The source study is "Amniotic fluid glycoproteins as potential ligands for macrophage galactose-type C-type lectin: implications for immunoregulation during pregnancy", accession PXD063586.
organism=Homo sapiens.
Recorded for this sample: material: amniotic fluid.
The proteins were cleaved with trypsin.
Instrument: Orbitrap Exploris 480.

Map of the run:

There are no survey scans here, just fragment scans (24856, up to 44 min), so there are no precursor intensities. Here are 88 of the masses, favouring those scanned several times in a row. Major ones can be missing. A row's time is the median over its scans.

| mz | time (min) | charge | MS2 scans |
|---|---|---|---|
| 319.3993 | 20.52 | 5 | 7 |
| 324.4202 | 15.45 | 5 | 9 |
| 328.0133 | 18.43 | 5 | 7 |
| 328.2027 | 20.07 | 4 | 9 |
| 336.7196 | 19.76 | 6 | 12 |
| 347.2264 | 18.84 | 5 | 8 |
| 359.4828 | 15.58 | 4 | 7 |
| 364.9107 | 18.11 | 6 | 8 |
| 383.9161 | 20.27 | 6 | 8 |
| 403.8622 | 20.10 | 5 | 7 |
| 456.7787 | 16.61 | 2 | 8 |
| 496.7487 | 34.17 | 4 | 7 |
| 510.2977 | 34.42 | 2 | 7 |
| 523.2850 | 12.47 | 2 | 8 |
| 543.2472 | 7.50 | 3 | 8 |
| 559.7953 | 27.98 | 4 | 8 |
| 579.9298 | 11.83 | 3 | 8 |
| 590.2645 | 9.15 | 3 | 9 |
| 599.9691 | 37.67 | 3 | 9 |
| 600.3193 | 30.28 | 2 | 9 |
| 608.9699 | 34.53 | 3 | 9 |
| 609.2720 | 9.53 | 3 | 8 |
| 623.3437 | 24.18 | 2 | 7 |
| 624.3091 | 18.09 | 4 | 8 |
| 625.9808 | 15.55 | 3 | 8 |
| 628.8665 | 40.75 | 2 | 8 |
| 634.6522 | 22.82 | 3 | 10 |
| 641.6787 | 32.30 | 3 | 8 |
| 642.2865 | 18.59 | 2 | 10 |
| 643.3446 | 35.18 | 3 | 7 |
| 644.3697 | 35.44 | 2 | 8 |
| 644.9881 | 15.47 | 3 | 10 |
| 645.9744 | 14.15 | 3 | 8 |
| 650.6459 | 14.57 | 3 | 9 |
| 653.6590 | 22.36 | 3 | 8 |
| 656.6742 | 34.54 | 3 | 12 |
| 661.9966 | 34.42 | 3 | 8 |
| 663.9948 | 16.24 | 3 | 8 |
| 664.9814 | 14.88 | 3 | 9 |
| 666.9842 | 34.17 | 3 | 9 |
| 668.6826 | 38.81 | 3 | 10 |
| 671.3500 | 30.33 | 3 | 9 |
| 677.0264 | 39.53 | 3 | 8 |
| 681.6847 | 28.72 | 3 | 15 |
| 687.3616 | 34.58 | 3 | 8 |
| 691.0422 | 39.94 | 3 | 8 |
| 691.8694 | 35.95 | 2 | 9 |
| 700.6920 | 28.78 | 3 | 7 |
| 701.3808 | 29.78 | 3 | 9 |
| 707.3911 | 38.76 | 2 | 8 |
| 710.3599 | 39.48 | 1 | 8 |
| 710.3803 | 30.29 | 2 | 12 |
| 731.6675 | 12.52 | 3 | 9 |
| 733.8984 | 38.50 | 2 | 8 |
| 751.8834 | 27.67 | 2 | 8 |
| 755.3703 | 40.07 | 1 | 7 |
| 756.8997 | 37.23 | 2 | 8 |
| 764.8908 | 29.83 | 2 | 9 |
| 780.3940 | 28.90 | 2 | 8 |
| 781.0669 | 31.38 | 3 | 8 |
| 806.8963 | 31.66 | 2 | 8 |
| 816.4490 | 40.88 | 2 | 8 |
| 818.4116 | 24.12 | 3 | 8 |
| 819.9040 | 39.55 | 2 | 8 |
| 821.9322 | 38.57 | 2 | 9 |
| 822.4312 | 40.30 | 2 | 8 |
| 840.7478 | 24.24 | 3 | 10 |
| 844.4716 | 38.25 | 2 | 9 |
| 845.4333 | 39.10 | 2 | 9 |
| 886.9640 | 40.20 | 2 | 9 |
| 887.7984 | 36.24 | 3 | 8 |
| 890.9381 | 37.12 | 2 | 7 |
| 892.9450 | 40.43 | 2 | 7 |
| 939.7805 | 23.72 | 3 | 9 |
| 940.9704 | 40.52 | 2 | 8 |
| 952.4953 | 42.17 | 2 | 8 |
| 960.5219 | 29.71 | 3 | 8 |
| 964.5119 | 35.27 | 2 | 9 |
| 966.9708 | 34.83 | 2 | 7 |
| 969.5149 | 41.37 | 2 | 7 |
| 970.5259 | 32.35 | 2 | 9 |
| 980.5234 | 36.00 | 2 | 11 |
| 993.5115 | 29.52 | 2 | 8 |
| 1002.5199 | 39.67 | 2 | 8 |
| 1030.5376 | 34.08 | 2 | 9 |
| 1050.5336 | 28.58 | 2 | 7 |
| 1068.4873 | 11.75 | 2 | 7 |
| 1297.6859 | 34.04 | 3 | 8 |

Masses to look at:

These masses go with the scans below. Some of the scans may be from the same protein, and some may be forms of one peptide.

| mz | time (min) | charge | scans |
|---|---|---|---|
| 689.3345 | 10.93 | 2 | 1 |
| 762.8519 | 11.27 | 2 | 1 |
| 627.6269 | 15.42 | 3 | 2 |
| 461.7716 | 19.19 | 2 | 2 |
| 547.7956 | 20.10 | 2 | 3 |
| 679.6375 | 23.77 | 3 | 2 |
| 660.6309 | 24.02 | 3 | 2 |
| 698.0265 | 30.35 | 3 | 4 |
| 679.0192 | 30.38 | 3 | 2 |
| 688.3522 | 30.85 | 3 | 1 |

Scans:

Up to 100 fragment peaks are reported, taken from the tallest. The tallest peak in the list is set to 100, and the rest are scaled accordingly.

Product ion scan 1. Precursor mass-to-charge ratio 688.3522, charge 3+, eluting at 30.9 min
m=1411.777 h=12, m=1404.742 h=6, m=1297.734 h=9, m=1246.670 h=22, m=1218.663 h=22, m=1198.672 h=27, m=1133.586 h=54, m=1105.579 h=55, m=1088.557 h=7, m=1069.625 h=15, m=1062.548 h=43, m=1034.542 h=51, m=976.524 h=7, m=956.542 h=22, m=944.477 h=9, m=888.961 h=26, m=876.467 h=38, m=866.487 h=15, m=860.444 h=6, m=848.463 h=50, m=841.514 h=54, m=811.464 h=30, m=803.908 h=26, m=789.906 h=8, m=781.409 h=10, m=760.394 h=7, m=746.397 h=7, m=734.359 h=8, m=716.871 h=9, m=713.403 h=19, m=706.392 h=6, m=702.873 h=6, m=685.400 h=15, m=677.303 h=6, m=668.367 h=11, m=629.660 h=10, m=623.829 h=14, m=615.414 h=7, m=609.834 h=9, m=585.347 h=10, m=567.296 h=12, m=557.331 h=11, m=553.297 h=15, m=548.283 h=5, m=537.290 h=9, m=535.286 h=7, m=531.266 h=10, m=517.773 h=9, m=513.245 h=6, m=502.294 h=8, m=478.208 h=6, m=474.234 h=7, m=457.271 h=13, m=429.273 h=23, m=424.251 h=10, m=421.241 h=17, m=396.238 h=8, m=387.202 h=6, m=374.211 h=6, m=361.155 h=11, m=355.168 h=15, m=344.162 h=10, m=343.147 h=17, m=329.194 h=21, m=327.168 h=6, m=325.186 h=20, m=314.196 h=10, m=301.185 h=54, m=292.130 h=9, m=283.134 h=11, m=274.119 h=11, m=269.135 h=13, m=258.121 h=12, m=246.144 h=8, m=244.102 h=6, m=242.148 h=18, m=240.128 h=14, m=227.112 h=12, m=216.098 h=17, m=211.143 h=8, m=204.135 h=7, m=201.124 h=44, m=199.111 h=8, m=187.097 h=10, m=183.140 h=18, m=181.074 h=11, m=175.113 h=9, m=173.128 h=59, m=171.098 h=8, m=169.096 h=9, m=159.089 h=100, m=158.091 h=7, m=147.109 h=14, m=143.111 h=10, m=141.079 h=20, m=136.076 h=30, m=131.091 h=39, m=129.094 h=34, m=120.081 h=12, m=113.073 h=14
ID: ASQGISS(+27.99)WLAWYQQKPGK
Confidence: 45%
Alternatives: ASQGIS(+27.99)SWLAWYQQKPGK (confidence 45%)
The fragments leave the site open.
From: Immunoglobulin kappa variable 1D-12 (IGKV1D-12, P01611) (or a close relative)
Matched peaks (best match): imm. Y = 136.076, imm. W = 159.089, y2 = 204.135, y3 = 301.185, b4 = 344.162, internal-WYQ = 478.208, y8(2+) = 517.773, internal-YQQK = 548.283, y9(2+) = 553.297, y10(2+) = 609.834, y6-17 = 668.367, y6 = 685.400, y11(2+) = 702.873, y12(2+) = 760.394, y13(2+) = 803.908, y7 = 848.463, y14(2+) = 860.444, y15(2+) = 888.961, y16-17(2+) = 944.477, y8 = 1034.542, y9-17 = 1088.557, y9 = 1105.579, y10 = 1218.663, y11 = 1404.742

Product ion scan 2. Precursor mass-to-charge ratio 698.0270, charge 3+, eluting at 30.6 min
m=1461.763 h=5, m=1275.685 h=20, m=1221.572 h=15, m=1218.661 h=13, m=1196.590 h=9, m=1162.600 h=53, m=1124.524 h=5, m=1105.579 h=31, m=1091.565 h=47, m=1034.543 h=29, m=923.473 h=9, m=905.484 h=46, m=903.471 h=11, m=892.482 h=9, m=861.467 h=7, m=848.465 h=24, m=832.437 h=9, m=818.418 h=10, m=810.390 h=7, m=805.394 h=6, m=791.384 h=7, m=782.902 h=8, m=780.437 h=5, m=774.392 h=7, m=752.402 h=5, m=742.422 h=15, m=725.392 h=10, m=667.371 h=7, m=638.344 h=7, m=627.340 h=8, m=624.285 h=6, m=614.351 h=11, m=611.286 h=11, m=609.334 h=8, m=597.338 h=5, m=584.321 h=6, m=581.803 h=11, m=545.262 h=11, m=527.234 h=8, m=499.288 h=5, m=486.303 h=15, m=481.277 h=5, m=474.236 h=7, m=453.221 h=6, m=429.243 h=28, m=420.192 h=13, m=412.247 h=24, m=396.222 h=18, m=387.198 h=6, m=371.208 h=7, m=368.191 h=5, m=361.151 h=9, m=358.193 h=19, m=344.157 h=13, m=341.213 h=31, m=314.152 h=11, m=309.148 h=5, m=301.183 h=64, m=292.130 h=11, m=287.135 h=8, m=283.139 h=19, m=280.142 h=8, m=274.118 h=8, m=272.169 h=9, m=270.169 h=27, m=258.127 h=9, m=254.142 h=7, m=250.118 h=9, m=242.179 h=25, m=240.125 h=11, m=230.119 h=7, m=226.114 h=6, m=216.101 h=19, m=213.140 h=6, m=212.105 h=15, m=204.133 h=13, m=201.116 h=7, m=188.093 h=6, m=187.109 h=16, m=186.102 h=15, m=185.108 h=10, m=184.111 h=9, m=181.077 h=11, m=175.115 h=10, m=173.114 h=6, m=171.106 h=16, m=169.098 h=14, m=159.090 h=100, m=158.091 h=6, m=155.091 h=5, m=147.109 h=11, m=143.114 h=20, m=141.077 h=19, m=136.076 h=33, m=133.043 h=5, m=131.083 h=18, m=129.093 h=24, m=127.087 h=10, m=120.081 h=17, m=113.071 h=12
ID: ASQGISSWLAWYQQK(+57.02)PGK
Confidence: 90%
From: Immunoglobulin kappa variable 1D-12 (IGKV1D-12, P01611) (or a close relative)
Matched peaks: a2 = 131.083, imm. Y = 136.076, imm. W = 159.090, y2-17 = 187.109, y2 = 204.133, b3 = 287.135, y3 = 301.183, b4 = 344.157, internal-SSW = 361.151, internal-WLA = 371.208, internal-ISSW = 474.236, y4 = 486.303, y9(2+) = 581.803, y5-17 = 597.338, y10(2+) = 638.344, y6-17 = 725.392, y6 = 742.422, y13(2+) = 818.418, y15(2+) = 903.471, y7 = 905.484, y8 = 1091.565, y9 = 1162.600, y10 = 1275.685, y11 = 1461.763

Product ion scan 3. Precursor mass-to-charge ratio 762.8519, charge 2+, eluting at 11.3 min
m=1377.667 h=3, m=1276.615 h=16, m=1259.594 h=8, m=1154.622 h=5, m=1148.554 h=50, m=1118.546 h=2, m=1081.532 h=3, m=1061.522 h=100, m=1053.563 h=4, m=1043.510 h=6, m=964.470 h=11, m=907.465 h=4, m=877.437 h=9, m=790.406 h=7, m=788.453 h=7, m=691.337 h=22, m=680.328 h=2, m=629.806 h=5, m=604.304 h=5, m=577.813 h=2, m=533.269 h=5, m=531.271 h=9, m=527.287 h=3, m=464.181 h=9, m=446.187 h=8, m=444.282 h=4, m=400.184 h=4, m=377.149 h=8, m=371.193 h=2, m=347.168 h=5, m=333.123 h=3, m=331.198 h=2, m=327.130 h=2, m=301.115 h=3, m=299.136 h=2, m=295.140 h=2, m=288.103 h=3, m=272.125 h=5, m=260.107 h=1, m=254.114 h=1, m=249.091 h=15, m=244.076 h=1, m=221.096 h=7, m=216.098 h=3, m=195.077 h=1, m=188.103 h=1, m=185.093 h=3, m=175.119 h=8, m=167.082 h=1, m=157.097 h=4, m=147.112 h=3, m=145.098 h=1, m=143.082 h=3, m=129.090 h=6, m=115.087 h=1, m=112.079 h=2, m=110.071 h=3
ID: M(+15.99)TQSPSSVSASVGDR
Confidence: 99%
From: Immunoglobulin kappa variable 1D-12 (IGKV1D-12, P01611) (or a close relative)
Matched peaks: internal-VG = 157.097, y1 = 175.119, b2-64 = 185.093, internal-QS-28 = 188.103, internal-QS = 216.098, a2 = 221.096, b2 = 249.091, internal-SPS-18 = 254.114, internal-SPS = 272.125, y3 = 347.168, internal-PSSV = 371.193, b3 = 377.149, b4-64 = 400.184, b4 = 464.181, y11(2+) = 531.271, y5 = 533.269, y6 = 604.304, y13-18(2+) = 629.806, y14-18(2+) = 680.328, y7 = 691.337, y8 = 790.406, y9 = 877.437, y10 = 964.470, y11-18 = 1043.510, y11 = 1061.522, y12 = 1148.554, y13-17 = 1259.594, y13 = 1276.615, y14 = 1377.667

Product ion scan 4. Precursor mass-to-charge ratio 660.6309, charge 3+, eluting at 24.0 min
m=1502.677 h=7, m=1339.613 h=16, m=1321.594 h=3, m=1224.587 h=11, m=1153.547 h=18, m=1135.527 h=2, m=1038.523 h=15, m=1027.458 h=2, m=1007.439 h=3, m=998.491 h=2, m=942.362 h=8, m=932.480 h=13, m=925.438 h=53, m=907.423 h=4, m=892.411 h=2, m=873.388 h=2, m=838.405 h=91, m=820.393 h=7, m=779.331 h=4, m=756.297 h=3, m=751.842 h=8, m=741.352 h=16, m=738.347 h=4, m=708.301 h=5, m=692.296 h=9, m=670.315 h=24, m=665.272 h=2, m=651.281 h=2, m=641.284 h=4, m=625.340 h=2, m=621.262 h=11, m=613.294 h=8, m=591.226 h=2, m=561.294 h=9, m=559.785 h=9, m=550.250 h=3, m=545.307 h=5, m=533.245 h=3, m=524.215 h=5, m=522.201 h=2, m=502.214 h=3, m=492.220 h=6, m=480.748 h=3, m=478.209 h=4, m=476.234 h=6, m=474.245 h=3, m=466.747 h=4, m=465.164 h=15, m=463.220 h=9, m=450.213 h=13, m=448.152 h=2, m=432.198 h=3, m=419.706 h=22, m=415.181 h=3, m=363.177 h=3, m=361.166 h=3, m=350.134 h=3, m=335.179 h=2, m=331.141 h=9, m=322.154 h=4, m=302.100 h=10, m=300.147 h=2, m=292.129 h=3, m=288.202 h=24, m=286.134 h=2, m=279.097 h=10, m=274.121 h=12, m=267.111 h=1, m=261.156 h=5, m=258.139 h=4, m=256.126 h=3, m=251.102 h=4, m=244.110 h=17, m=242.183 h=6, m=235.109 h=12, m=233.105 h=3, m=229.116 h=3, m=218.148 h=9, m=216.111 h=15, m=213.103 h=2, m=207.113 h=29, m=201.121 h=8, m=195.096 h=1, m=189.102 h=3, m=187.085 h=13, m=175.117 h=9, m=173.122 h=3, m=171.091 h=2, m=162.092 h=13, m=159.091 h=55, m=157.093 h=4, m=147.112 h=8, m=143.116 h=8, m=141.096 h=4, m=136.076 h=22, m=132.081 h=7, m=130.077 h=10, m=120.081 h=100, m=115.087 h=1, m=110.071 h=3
ID: FSGWYDADLSPAGHEEAK
Confidence: 99%
From: Phosphoglycerate mutase 1 (PGAM1, P18669)
Matched peaks: imm. H = 110.071, imm. F = 120.081, imm. Y = 136.076, y1 = 147.112, imm. W = 159.091, y2-17 = 201.121, a2 = 207.113, internal-GW-28 = 216.111, y2 = 218.148, b2 = 235.109, internal-GW = 244.110, internal-YD-28 = 251.102, internal-HE = 267.111, b3-18 = 274.121, internal-YD = 279.097, b3 = 292.129, internal-DAD = 302.100, internal-SGW = 331.141, internal-YDA = 350.134, internal-PAGH = 363.177, internal-DADL = 415.181, y8(2+) = 419.706, a4 = 450.213, y9(2+) = 463.220, internal-YDAD = 465.164, y4 = 476.234, b4 = 478.209, internal-PAGHE = 492.220, internal-GWYD = 522.201, y5 = 613.294, internal-PAGHEE = 621.262, y6 = 670.315, y7 = 741.352, y14(2+) = 751.842, b6 = 756.297, y8-18 = 820.393, y8 = 838.405, y16(2+) = 873.388, y9-18 = 907.423, y9 = 925.438, b8 = 942.362, y10 = 1038.523, y11 = 1153.547, y12 = 1224.587, y13-18 = 1321.594, y13 = 1339.613, y14 = 1502.677

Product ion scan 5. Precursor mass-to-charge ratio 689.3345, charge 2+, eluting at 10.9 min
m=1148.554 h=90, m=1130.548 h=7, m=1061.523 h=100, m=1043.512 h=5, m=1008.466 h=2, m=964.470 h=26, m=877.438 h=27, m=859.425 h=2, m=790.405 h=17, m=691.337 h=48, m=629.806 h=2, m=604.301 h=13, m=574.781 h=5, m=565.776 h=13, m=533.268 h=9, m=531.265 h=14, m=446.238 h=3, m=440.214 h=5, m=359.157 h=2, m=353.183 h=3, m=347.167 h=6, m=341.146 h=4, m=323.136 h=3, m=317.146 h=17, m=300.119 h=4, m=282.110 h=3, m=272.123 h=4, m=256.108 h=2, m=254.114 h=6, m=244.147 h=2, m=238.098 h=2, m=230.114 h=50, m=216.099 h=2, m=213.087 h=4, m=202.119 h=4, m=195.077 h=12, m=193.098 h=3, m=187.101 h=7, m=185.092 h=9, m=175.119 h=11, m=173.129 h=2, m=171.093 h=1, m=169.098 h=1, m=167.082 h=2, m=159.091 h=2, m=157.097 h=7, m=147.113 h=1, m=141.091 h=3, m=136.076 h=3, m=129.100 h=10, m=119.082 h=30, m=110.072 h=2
Against scan 3, the neutral mass is about 147.03 Da lighter. Recurring here: that scan's y6, y7, y8, y9, y10, y11, y11(2+) and y12. Moved by the same mass: that scan's b3 to 230.114 (b2 here), b4 to 317.146 (b3 here).
ID: TQSPSSVSASVGDR
Confidence: 99%
From: Immunoglobulin kappa variable 1D-12 (IGKV1D-12, P01611) (or a close relative)
Matched peaks: internal-VG = 157.097, internal-SP-18 = 167.082, y1 = 175.119, internal-SP = 185.092, a2 = 202.119, b2-17 = 213.087, internal-QS = 216.099, b2 = 230.114, internal-SPS-18 = 254.114, internal-SPS = 272.123, b3-17 = 300.119, b3 = 317.146, y3 = 347.167, internal-SPSS = 359.157, y4 = 446.238, y11(2+) = 531.265, y5 = 533.268, y12-18(2+) = 565.776, y12(2+) = 574.781, y6 = 604.301, y13-18(2+) = 629.806, y7 = 691.337, y8 = 790.405, y9-18 = 859.425, y9 = 877.438, y10 = 964.470, y11-18 = 1043.512, y11 = 1061.523, y12-18 = 1130.548, y12 = 1148.554

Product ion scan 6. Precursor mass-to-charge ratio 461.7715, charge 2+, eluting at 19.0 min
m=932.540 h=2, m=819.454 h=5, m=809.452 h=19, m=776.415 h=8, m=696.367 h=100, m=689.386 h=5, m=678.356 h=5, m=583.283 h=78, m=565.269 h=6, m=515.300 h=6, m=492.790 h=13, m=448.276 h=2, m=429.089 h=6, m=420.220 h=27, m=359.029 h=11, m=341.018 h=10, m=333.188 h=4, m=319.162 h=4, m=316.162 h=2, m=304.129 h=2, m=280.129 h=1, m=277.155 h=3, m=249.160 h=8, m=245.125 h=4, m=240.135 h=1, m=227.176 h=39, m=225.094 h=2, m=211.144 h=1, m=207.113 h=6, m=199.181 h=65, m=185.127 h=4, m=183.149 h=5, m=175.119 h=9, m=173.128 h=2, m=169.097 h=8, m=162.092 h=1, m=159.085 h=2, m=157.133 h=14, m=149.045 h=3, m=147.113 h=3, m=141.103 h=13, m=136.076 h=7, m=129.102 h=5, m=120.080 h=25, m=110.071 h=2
ID: ILLNPQD(-18.01)K
Confidence: 85%
Alternatives: another sequence or form (confidence 15%)
From: Polymeric immunoglobulin receptor (PIGR, P01833)
Matched peaks: y1-18 = 129.102, y1 = 147.113, a2 = 199.181, b2 = 227.176, y5-18 = 565.269, y5 = 583.283, y6-18 = 678.356, y6 = 696.367, y7 = 809.452

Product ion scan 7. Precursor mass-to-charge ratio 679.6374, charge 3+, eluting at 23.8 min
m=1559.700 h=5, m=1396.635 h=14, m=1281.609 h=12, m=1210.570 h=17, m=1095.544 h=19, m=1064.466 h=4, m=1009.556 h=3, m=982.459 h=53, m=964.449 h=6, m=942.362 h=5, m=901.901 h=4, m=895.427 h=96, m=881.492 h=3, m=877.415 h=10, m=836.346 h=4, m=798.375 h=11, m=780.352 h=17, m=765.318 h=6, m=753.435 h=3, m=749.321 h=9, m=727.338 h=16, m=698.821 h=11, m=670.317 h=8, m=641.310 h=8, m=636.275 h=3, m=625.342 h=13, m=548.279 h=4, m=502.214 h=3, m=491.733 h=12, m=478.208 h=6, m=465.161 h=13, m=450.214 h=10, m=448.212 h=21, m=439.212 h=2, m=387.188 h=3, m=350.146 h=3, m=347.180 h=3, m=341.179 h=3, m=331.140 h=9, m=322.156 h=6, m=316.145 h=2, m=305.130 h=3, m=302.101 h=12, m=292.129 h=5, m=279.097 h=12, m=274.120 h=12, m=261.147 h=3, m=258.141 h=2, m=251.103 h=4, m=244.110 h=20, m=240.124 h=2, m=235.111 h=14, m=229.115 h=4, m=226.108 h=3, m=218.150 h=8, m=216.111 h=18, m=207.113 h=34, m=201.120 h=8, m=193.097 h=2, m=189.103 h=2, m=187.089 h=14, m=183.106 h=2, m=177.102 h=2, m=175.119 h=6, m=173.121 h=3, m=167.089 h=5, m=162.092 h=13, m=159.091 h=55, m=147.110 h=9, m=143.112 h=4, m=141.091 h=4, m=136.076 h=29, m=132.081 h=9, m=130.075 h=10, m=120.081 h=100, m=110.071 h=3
ID: FSGWYDADLSPAGH(+57.02)EEAK
Confidence: 40%
Alternatives: FSGWYDADLSPAGHEE(+57.02)AK (confidence 25%); FSGWYDADLSPAGHE(+57.02)EAK (confidence 10%); another sequence or form (confidence 25%)
The fragments leave the site open.
From: Phosphoglycerate mutase 1 (PGAM1, P18669), if the peptide is right
Matched peaks (best match): imm. H = 110.071, imm. F = 120.081, imm. Y = 136.076, imm. W = 159.091, a2 = 207.113, internal-GW-28 = 216.111, y2 = 218.150, b2 = 235.111, internal-GW = 244.110, internal-YD-28 = 251.103, b3-18 = 274.120, internal-YD = 279.097, b3 = 292.129, internal-DAD = 302.101, internal-SGW = 331.140, internal-ADLS = 387.188, y8-18(2+) = 439.212, y8(2+) = 448.212, a4 = 450.214, internal-YDAD = 465.161, b4 = 478.208, y9(2+) = 491.733, y10(2+) = 548.279, y12(2+) = 641.310, y5 = 670.317, y13(2+) = 698.821, y6 = 727.338, y14(2+) = 780.352, y7 = 798.375, y8-18 = 877.415, y8 = 895.427, y16(2+) = 901.901, b8 = 942.362, y9-18 = 964.449, y9 = 982.459, y10 = 1095.544, y11 = 1210.570, y12 = 1281.609, y13 = 1396.635, y14 = 1559.700

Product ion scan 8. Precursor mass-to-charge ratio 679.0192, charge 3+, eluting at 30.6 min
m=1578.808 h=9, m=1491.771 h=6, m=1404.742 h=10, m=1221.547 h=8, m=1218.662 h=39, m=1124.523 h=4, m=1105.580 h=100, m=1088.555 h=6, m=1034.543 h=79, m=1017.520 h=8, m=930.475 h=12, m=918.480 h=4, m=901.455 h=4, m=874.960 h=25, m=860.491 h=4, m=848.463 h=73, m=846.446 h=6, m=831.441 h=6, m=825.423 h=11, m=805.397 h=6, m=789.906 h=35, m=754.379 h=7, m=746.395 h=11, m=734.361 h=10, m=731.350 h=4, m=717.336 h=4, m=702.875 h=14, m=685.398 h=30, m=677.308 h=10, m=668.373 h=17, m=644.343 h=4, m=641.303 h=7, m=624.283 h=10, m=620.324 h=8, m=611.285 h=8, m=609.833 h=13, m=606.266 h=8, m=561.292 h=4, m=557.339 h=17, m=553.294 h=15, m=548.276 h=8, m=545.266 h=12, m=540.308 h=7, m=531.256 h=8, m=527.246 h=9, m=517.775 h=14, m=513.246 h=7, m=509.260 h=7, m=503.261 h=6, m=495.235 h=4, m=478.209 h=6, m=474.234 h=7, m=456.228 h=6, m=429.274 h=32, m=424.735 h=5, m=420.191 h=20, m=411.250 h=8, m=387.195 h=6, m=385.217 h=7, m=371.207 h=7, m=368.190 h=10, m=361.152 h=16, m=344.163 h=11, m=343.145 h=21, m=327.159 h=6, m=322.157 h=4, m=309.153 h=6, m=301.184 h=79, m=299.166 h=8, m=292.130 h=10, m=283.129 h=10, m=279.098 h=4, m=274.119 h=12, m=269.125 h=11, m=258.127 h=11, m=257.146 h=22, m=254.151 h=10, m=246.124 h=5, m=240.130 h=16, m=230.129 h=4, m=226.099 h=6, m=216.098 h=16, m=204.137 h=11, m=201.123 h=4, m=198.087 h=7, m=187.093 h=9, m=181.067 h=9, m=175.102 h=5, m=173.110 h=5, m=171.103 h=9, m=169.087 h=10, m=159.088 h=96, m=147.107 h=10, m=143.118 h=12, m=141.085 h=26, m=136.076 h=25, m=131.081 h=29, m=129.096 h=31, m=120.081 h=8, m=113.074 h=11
Against scan 2, this peptide measures about 57.02 Da lighter. The peaks in common include scan 2's y2 and y3. Moved by the same mass, divided by the ion's charge: that scan's y6 to 685.398, y7 to 848.463, y8 to 1034.543, y9 to 1105.580, y9(2+) to 553.294.
ID: ASQGISSWLAWYQQKPGK
Confidence: 99%
From: Immunoglobulin kappa variable 1D-12 (IGKV1D-12, P01611) (or a close relative)
Matched peaks: a2 = 131.081, imm. Y = 136.076, internal-SQ-18 = 198.087, internal-IS = 201.123, y2 = 204.137, internal-SQ = 216.098, internal-SW-28 = 246.124, b3-18 = 269.125, internal-SW = 274.119, internal-YQ = 292.130, y3 = 301.184, internal-SSW = 361.152, internal-WLA = 371.207, internal-QQK = 385.217, internal-YQQ = 420.191, y7(2+) = 424.735, internal-ISSW = 474.234, internal-WYQ = 478.209, y8-17(2+) = 509.260, y8(2+) = 517.775, b6-17 = 527.246, y9(2+) = 553.294, y5 = 557.339, internal-WYQQ = 606.266, y10(2+) = 609.833, y6-17 = 668.373, y6 = 685.398, y11(2+) = 702.875, y12(2+) = 746.395, y13(2+) = 789.906, y7-17 = 831.441, y14(2+) = 846.446, y7 = 848.463, y15(2+) = 874.960, b9 = 930.475, y8-17 = 1017.520, y8 = 1034.543, y9-17 = 1088.555, y9 = 1105.580, y10 = 1218.662, y11 = 1404.742, y12 = 1491.771, y13 = 1578.808

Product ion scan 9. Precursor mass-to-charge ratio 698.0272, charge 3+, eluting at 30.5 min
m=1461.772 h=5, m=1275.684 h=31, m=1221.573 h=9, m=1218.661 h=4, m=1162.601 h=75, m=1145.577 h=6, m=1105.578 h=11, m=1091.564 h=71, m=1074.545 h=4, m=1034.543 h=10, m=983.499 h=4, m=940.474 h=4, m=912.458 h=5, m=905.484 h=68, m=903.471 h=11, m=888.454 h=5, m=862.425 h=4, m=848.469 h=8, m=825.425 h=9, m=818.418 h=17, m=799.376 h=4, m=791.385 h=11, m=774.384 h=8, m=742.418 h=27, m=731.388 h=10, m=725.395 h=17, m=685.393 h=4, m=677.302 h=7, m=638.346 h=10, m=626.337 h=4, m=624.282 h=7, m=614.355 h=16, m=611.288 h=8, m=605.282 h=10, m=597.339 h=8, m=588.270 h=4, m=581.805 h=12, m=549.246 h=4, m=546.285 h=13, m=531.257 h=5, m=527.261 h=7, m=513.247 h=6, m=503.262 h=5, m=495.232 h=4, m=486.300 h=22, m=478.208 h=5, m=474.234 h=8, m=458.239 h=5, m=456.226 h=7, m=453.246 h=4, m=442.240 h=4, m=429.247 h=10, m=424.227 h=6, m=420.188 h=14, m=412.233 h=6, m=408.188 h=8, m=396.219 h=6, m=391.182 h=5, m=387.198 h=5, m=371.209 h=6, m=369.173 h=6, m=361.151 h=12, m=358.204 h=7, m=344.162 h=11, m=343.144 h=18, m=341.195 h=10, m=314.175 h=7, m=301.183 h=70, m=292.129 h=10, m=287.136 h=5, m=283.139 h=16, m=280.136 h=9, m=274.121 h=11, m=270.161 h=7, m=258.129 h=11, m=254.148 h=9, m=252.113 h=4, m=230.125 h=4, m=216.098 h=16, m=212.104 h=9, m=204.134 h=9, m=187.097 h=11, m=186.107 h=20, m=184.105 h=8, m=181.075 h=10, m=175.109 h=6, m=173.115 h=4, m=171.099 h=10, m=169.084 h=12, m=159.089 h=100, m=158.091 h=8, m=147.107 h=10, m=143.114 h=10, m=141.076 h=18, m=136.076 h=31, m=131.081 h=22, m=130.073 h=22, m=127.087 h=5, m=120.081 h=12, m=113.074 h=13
The same precursor as scan 2 and at about the same time. The peaks in common include that scan's y8, y9, y9(2+), y10, y10(2+), y11, y13(2+) and y15(2+).
ID: ASQGISSWLAWYQQK(+57.02)PGK
Confidence: 70%
Alternatives: another sequence or form (confidence 30%)
From: Immunoglobulin kappa variable 1D-12 (IGKV1D-12, P01611) (or a close relative), if the peptide is right
Matched peaks: a2 = 131.081, imm. Y = 136.076, imm. W = 159.089, y2 = 204.134, internal-SQ = 216.098, internal-SW = 274.121, b3 = 287.136, internal-YQ = 292.129, y3 = 301.183, internal-SSW = 361.151, internal-WLA = 371.209, internal-YQQ = 420.188, internal-QQK(+57.02) = 442.240, y7(2+) = 453.246, internal-SWLA = 458.239, internal-ISSW = 474.234, internal-WYQ = 478.208, y4 = 486.300, y8(2+) = 546.285, internal-AWYQ = 549.246, y9(2+) = 581.805, y5-17 = 597.339, y10(2+) = 638.346, y6-17 = 725.395, y11(2+) = 731.388, y6 = 742.418, b8-18 = 799.376, y13(2+) = 818.418, y7-17 = 888.454, y15(2+) = 903.471, y7 = 905.484, b9-18 = 912.458, b10-18 = 983.499, y8-17 = 1074.545, y8 = 1091.564, y9-17 = 1145.577, y9 = 1162.601, y10 = 1275.684, y11 = 1461.772

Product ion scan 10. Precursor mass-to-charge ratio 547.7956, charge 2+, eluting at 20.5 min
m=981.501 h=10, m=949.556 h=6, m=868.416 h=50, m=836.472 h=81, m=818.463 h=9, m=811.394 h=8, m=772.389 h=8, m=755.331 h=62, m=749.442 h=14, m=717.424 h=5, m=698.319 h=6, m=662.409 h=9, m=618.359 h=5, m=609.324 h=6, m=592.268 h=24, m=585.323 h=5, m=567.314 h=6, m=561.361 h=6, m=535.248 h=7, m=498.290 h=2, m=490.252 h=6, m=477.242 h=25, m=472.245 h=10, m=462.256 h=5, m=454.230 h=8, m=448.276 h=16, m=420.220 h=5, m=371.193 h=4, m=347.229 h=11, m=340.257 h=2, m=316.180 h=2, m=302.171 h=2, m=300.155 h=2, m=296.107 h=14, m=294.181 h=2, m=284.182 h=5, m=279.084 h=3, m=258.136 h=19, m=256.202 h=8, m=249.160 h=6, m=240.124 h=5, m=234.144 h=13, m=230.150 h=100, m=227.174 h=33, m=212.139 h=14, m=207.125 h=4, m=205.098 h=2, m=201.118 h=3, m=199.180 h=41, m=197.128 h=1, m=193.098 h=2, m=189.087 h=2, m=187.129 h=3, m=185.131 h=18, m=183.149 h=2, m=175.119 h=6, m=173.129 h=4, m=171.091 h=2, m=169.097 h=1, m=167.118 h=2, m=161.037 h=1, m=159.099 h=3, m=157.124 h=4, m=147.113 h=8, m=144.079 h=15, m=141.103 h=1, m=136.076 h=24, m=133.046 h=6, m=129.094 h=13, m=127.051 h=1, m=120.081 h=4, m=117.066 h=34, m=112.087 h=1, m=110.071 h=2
ID: LLIYD(+57.02)ASSR
Confidence: 60%
Alternatives: another sequence or form (confidence 40%)
From: Immunoglobulin kappa variable 3D-20 (IGKV3D-20, A0A0C4DH25), if the peptide is right
Matched peaks: imm. R-17 = 112.087, imm. Y = 136.076, y1 = 175.119, a2 = 199.180, b2 = 227.174, b3 = 340.257, y4 = 420.220, y5 = 592.268, y6 = 755.331, y7 = 868.416, y8 = 981.501

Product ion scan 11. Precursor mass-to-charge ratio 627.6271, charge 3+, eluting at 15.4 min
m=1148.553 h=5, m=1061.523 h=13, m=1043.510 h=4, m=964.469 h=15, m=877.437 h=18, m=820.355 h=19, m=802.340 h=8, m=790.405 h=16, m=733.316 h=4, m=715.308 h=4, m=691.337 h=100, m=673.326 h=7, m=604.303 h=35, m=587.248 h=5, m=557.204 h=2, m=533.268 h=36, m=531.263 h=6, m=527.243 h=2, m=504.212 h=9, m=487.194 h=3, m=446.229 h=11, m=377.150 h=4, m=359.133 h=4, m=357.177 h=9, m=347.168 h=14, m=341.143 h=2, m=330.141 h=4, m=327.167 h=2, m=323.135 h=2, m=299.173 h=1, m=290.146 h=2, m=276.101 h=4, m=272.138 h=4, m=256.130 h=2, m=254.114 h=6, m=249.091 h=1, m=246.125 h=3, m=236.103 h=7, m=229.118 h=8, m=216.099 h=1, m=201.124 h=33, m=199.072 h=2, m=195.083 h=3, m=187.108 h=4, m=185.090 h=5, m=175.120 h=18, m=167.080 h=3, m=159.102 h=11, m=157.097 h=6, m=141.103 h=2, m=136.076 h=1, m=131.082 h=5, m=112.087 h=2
Compared with scan 3, the neutral mass is about 356.17 Da heavier. Recurring here: that scan's y6, y7, y8, y9, y10, y11, y11(2+) and y12. Moved by the same mass: that scan's b3 to 733.316 (b6 here), b4 to 820.355 (b7 here).
ID: DIQM(+15.99)TQSPSSVSASVGDR
Confidence: 99%
From: Immunoglobulin kappa variable 1D-12 (IGKV1D-12, P01611) (or a close relative)
Matched peaks: imm. R-17 = 112.087, internal-VG = 157.097, internal-SP-18 = 167.080, y1 = 175.120, internal-SP = 185.090, internal-SV = 187.108, a2 = 201.124, internal-QS = 216.099, b2 = 229.118, internal-M(+15.99)T = 249.091, y2-18 = 272.138, internal-QM(+15.99) = 276.101, y2 = 290.146, y3-17 = 330.141, y3 = 347.168, b3 = 357.177, internal-QM(+15.99)T = 377.150, b4 = 504.212, y11(2+) = 531.263, y5 = 533.268, b5-18 = 587.248, y6 = 604.303, y7-18 = 673.326, y7 = 691.337, b6-18 = 715.308, b6 = 733.316, y8 = 790.405, b7-18 = 802.340, b7 = 820.355, y9 = 877.437, y10 = 964.469, y11-18 = 1043.510, y11 = 1061.523, y12 = 1148.553

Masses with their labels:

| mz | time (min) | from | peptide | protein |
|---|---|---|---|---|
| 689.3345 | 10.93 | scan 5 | TQSPSSVSASVGDR | IGKV1D-12 (or a close relative) |
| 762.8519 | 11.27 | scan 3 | M(+15.99)TQSPSSVSASVGDR | IGKV1D-12 (or a close relative) |
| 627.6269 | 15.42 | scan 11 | DIQM(+15.99)TQSPSSVSASVGDR | IGKV1D-12 (or a close relative) |
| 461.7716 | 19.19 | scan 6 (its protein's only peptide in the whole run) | ILLNPQD(-18.01)K | PIGR (rests on one peptide) |
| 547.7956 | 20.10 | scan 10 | LLIYD(+57.02)ASSR (uncertain) | IGKV3D-20, if the peptide is right |
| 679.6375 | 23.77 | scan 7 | FSGWYDADLSPAGH(+57.02)EEAK (only a guess) | PGAM1, if the peptide is right |
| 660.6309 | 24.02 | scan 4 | FSGWYDADLSPAGHEEAK | PGAM1 |
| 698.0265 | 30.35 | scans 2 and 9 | ASQGISSWLAWYQQK(+57.02)PGK | IGKV1D-12 (or a close relative) |
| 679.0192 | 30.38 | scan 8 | ASQGISSWLAWYQQKPGK | IGKV1D-12 (or a close relative) |
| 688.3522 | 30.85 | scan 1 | ASQGISS(+27.99)WLAWYQQKPGK (site uncertain) | IGKV1D-12 (or a close relative) |

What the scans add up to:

- Scans 1, 2, 3, 5, 8 and 11: 4 peptides of Immunoglobulin kappa variable 1D-12 (IGKV1D-12, P01611). These scans cover residues 23-40 and 47-64 of its 117 residues. Each could also come from a close relative. Scan 9 may belong here too.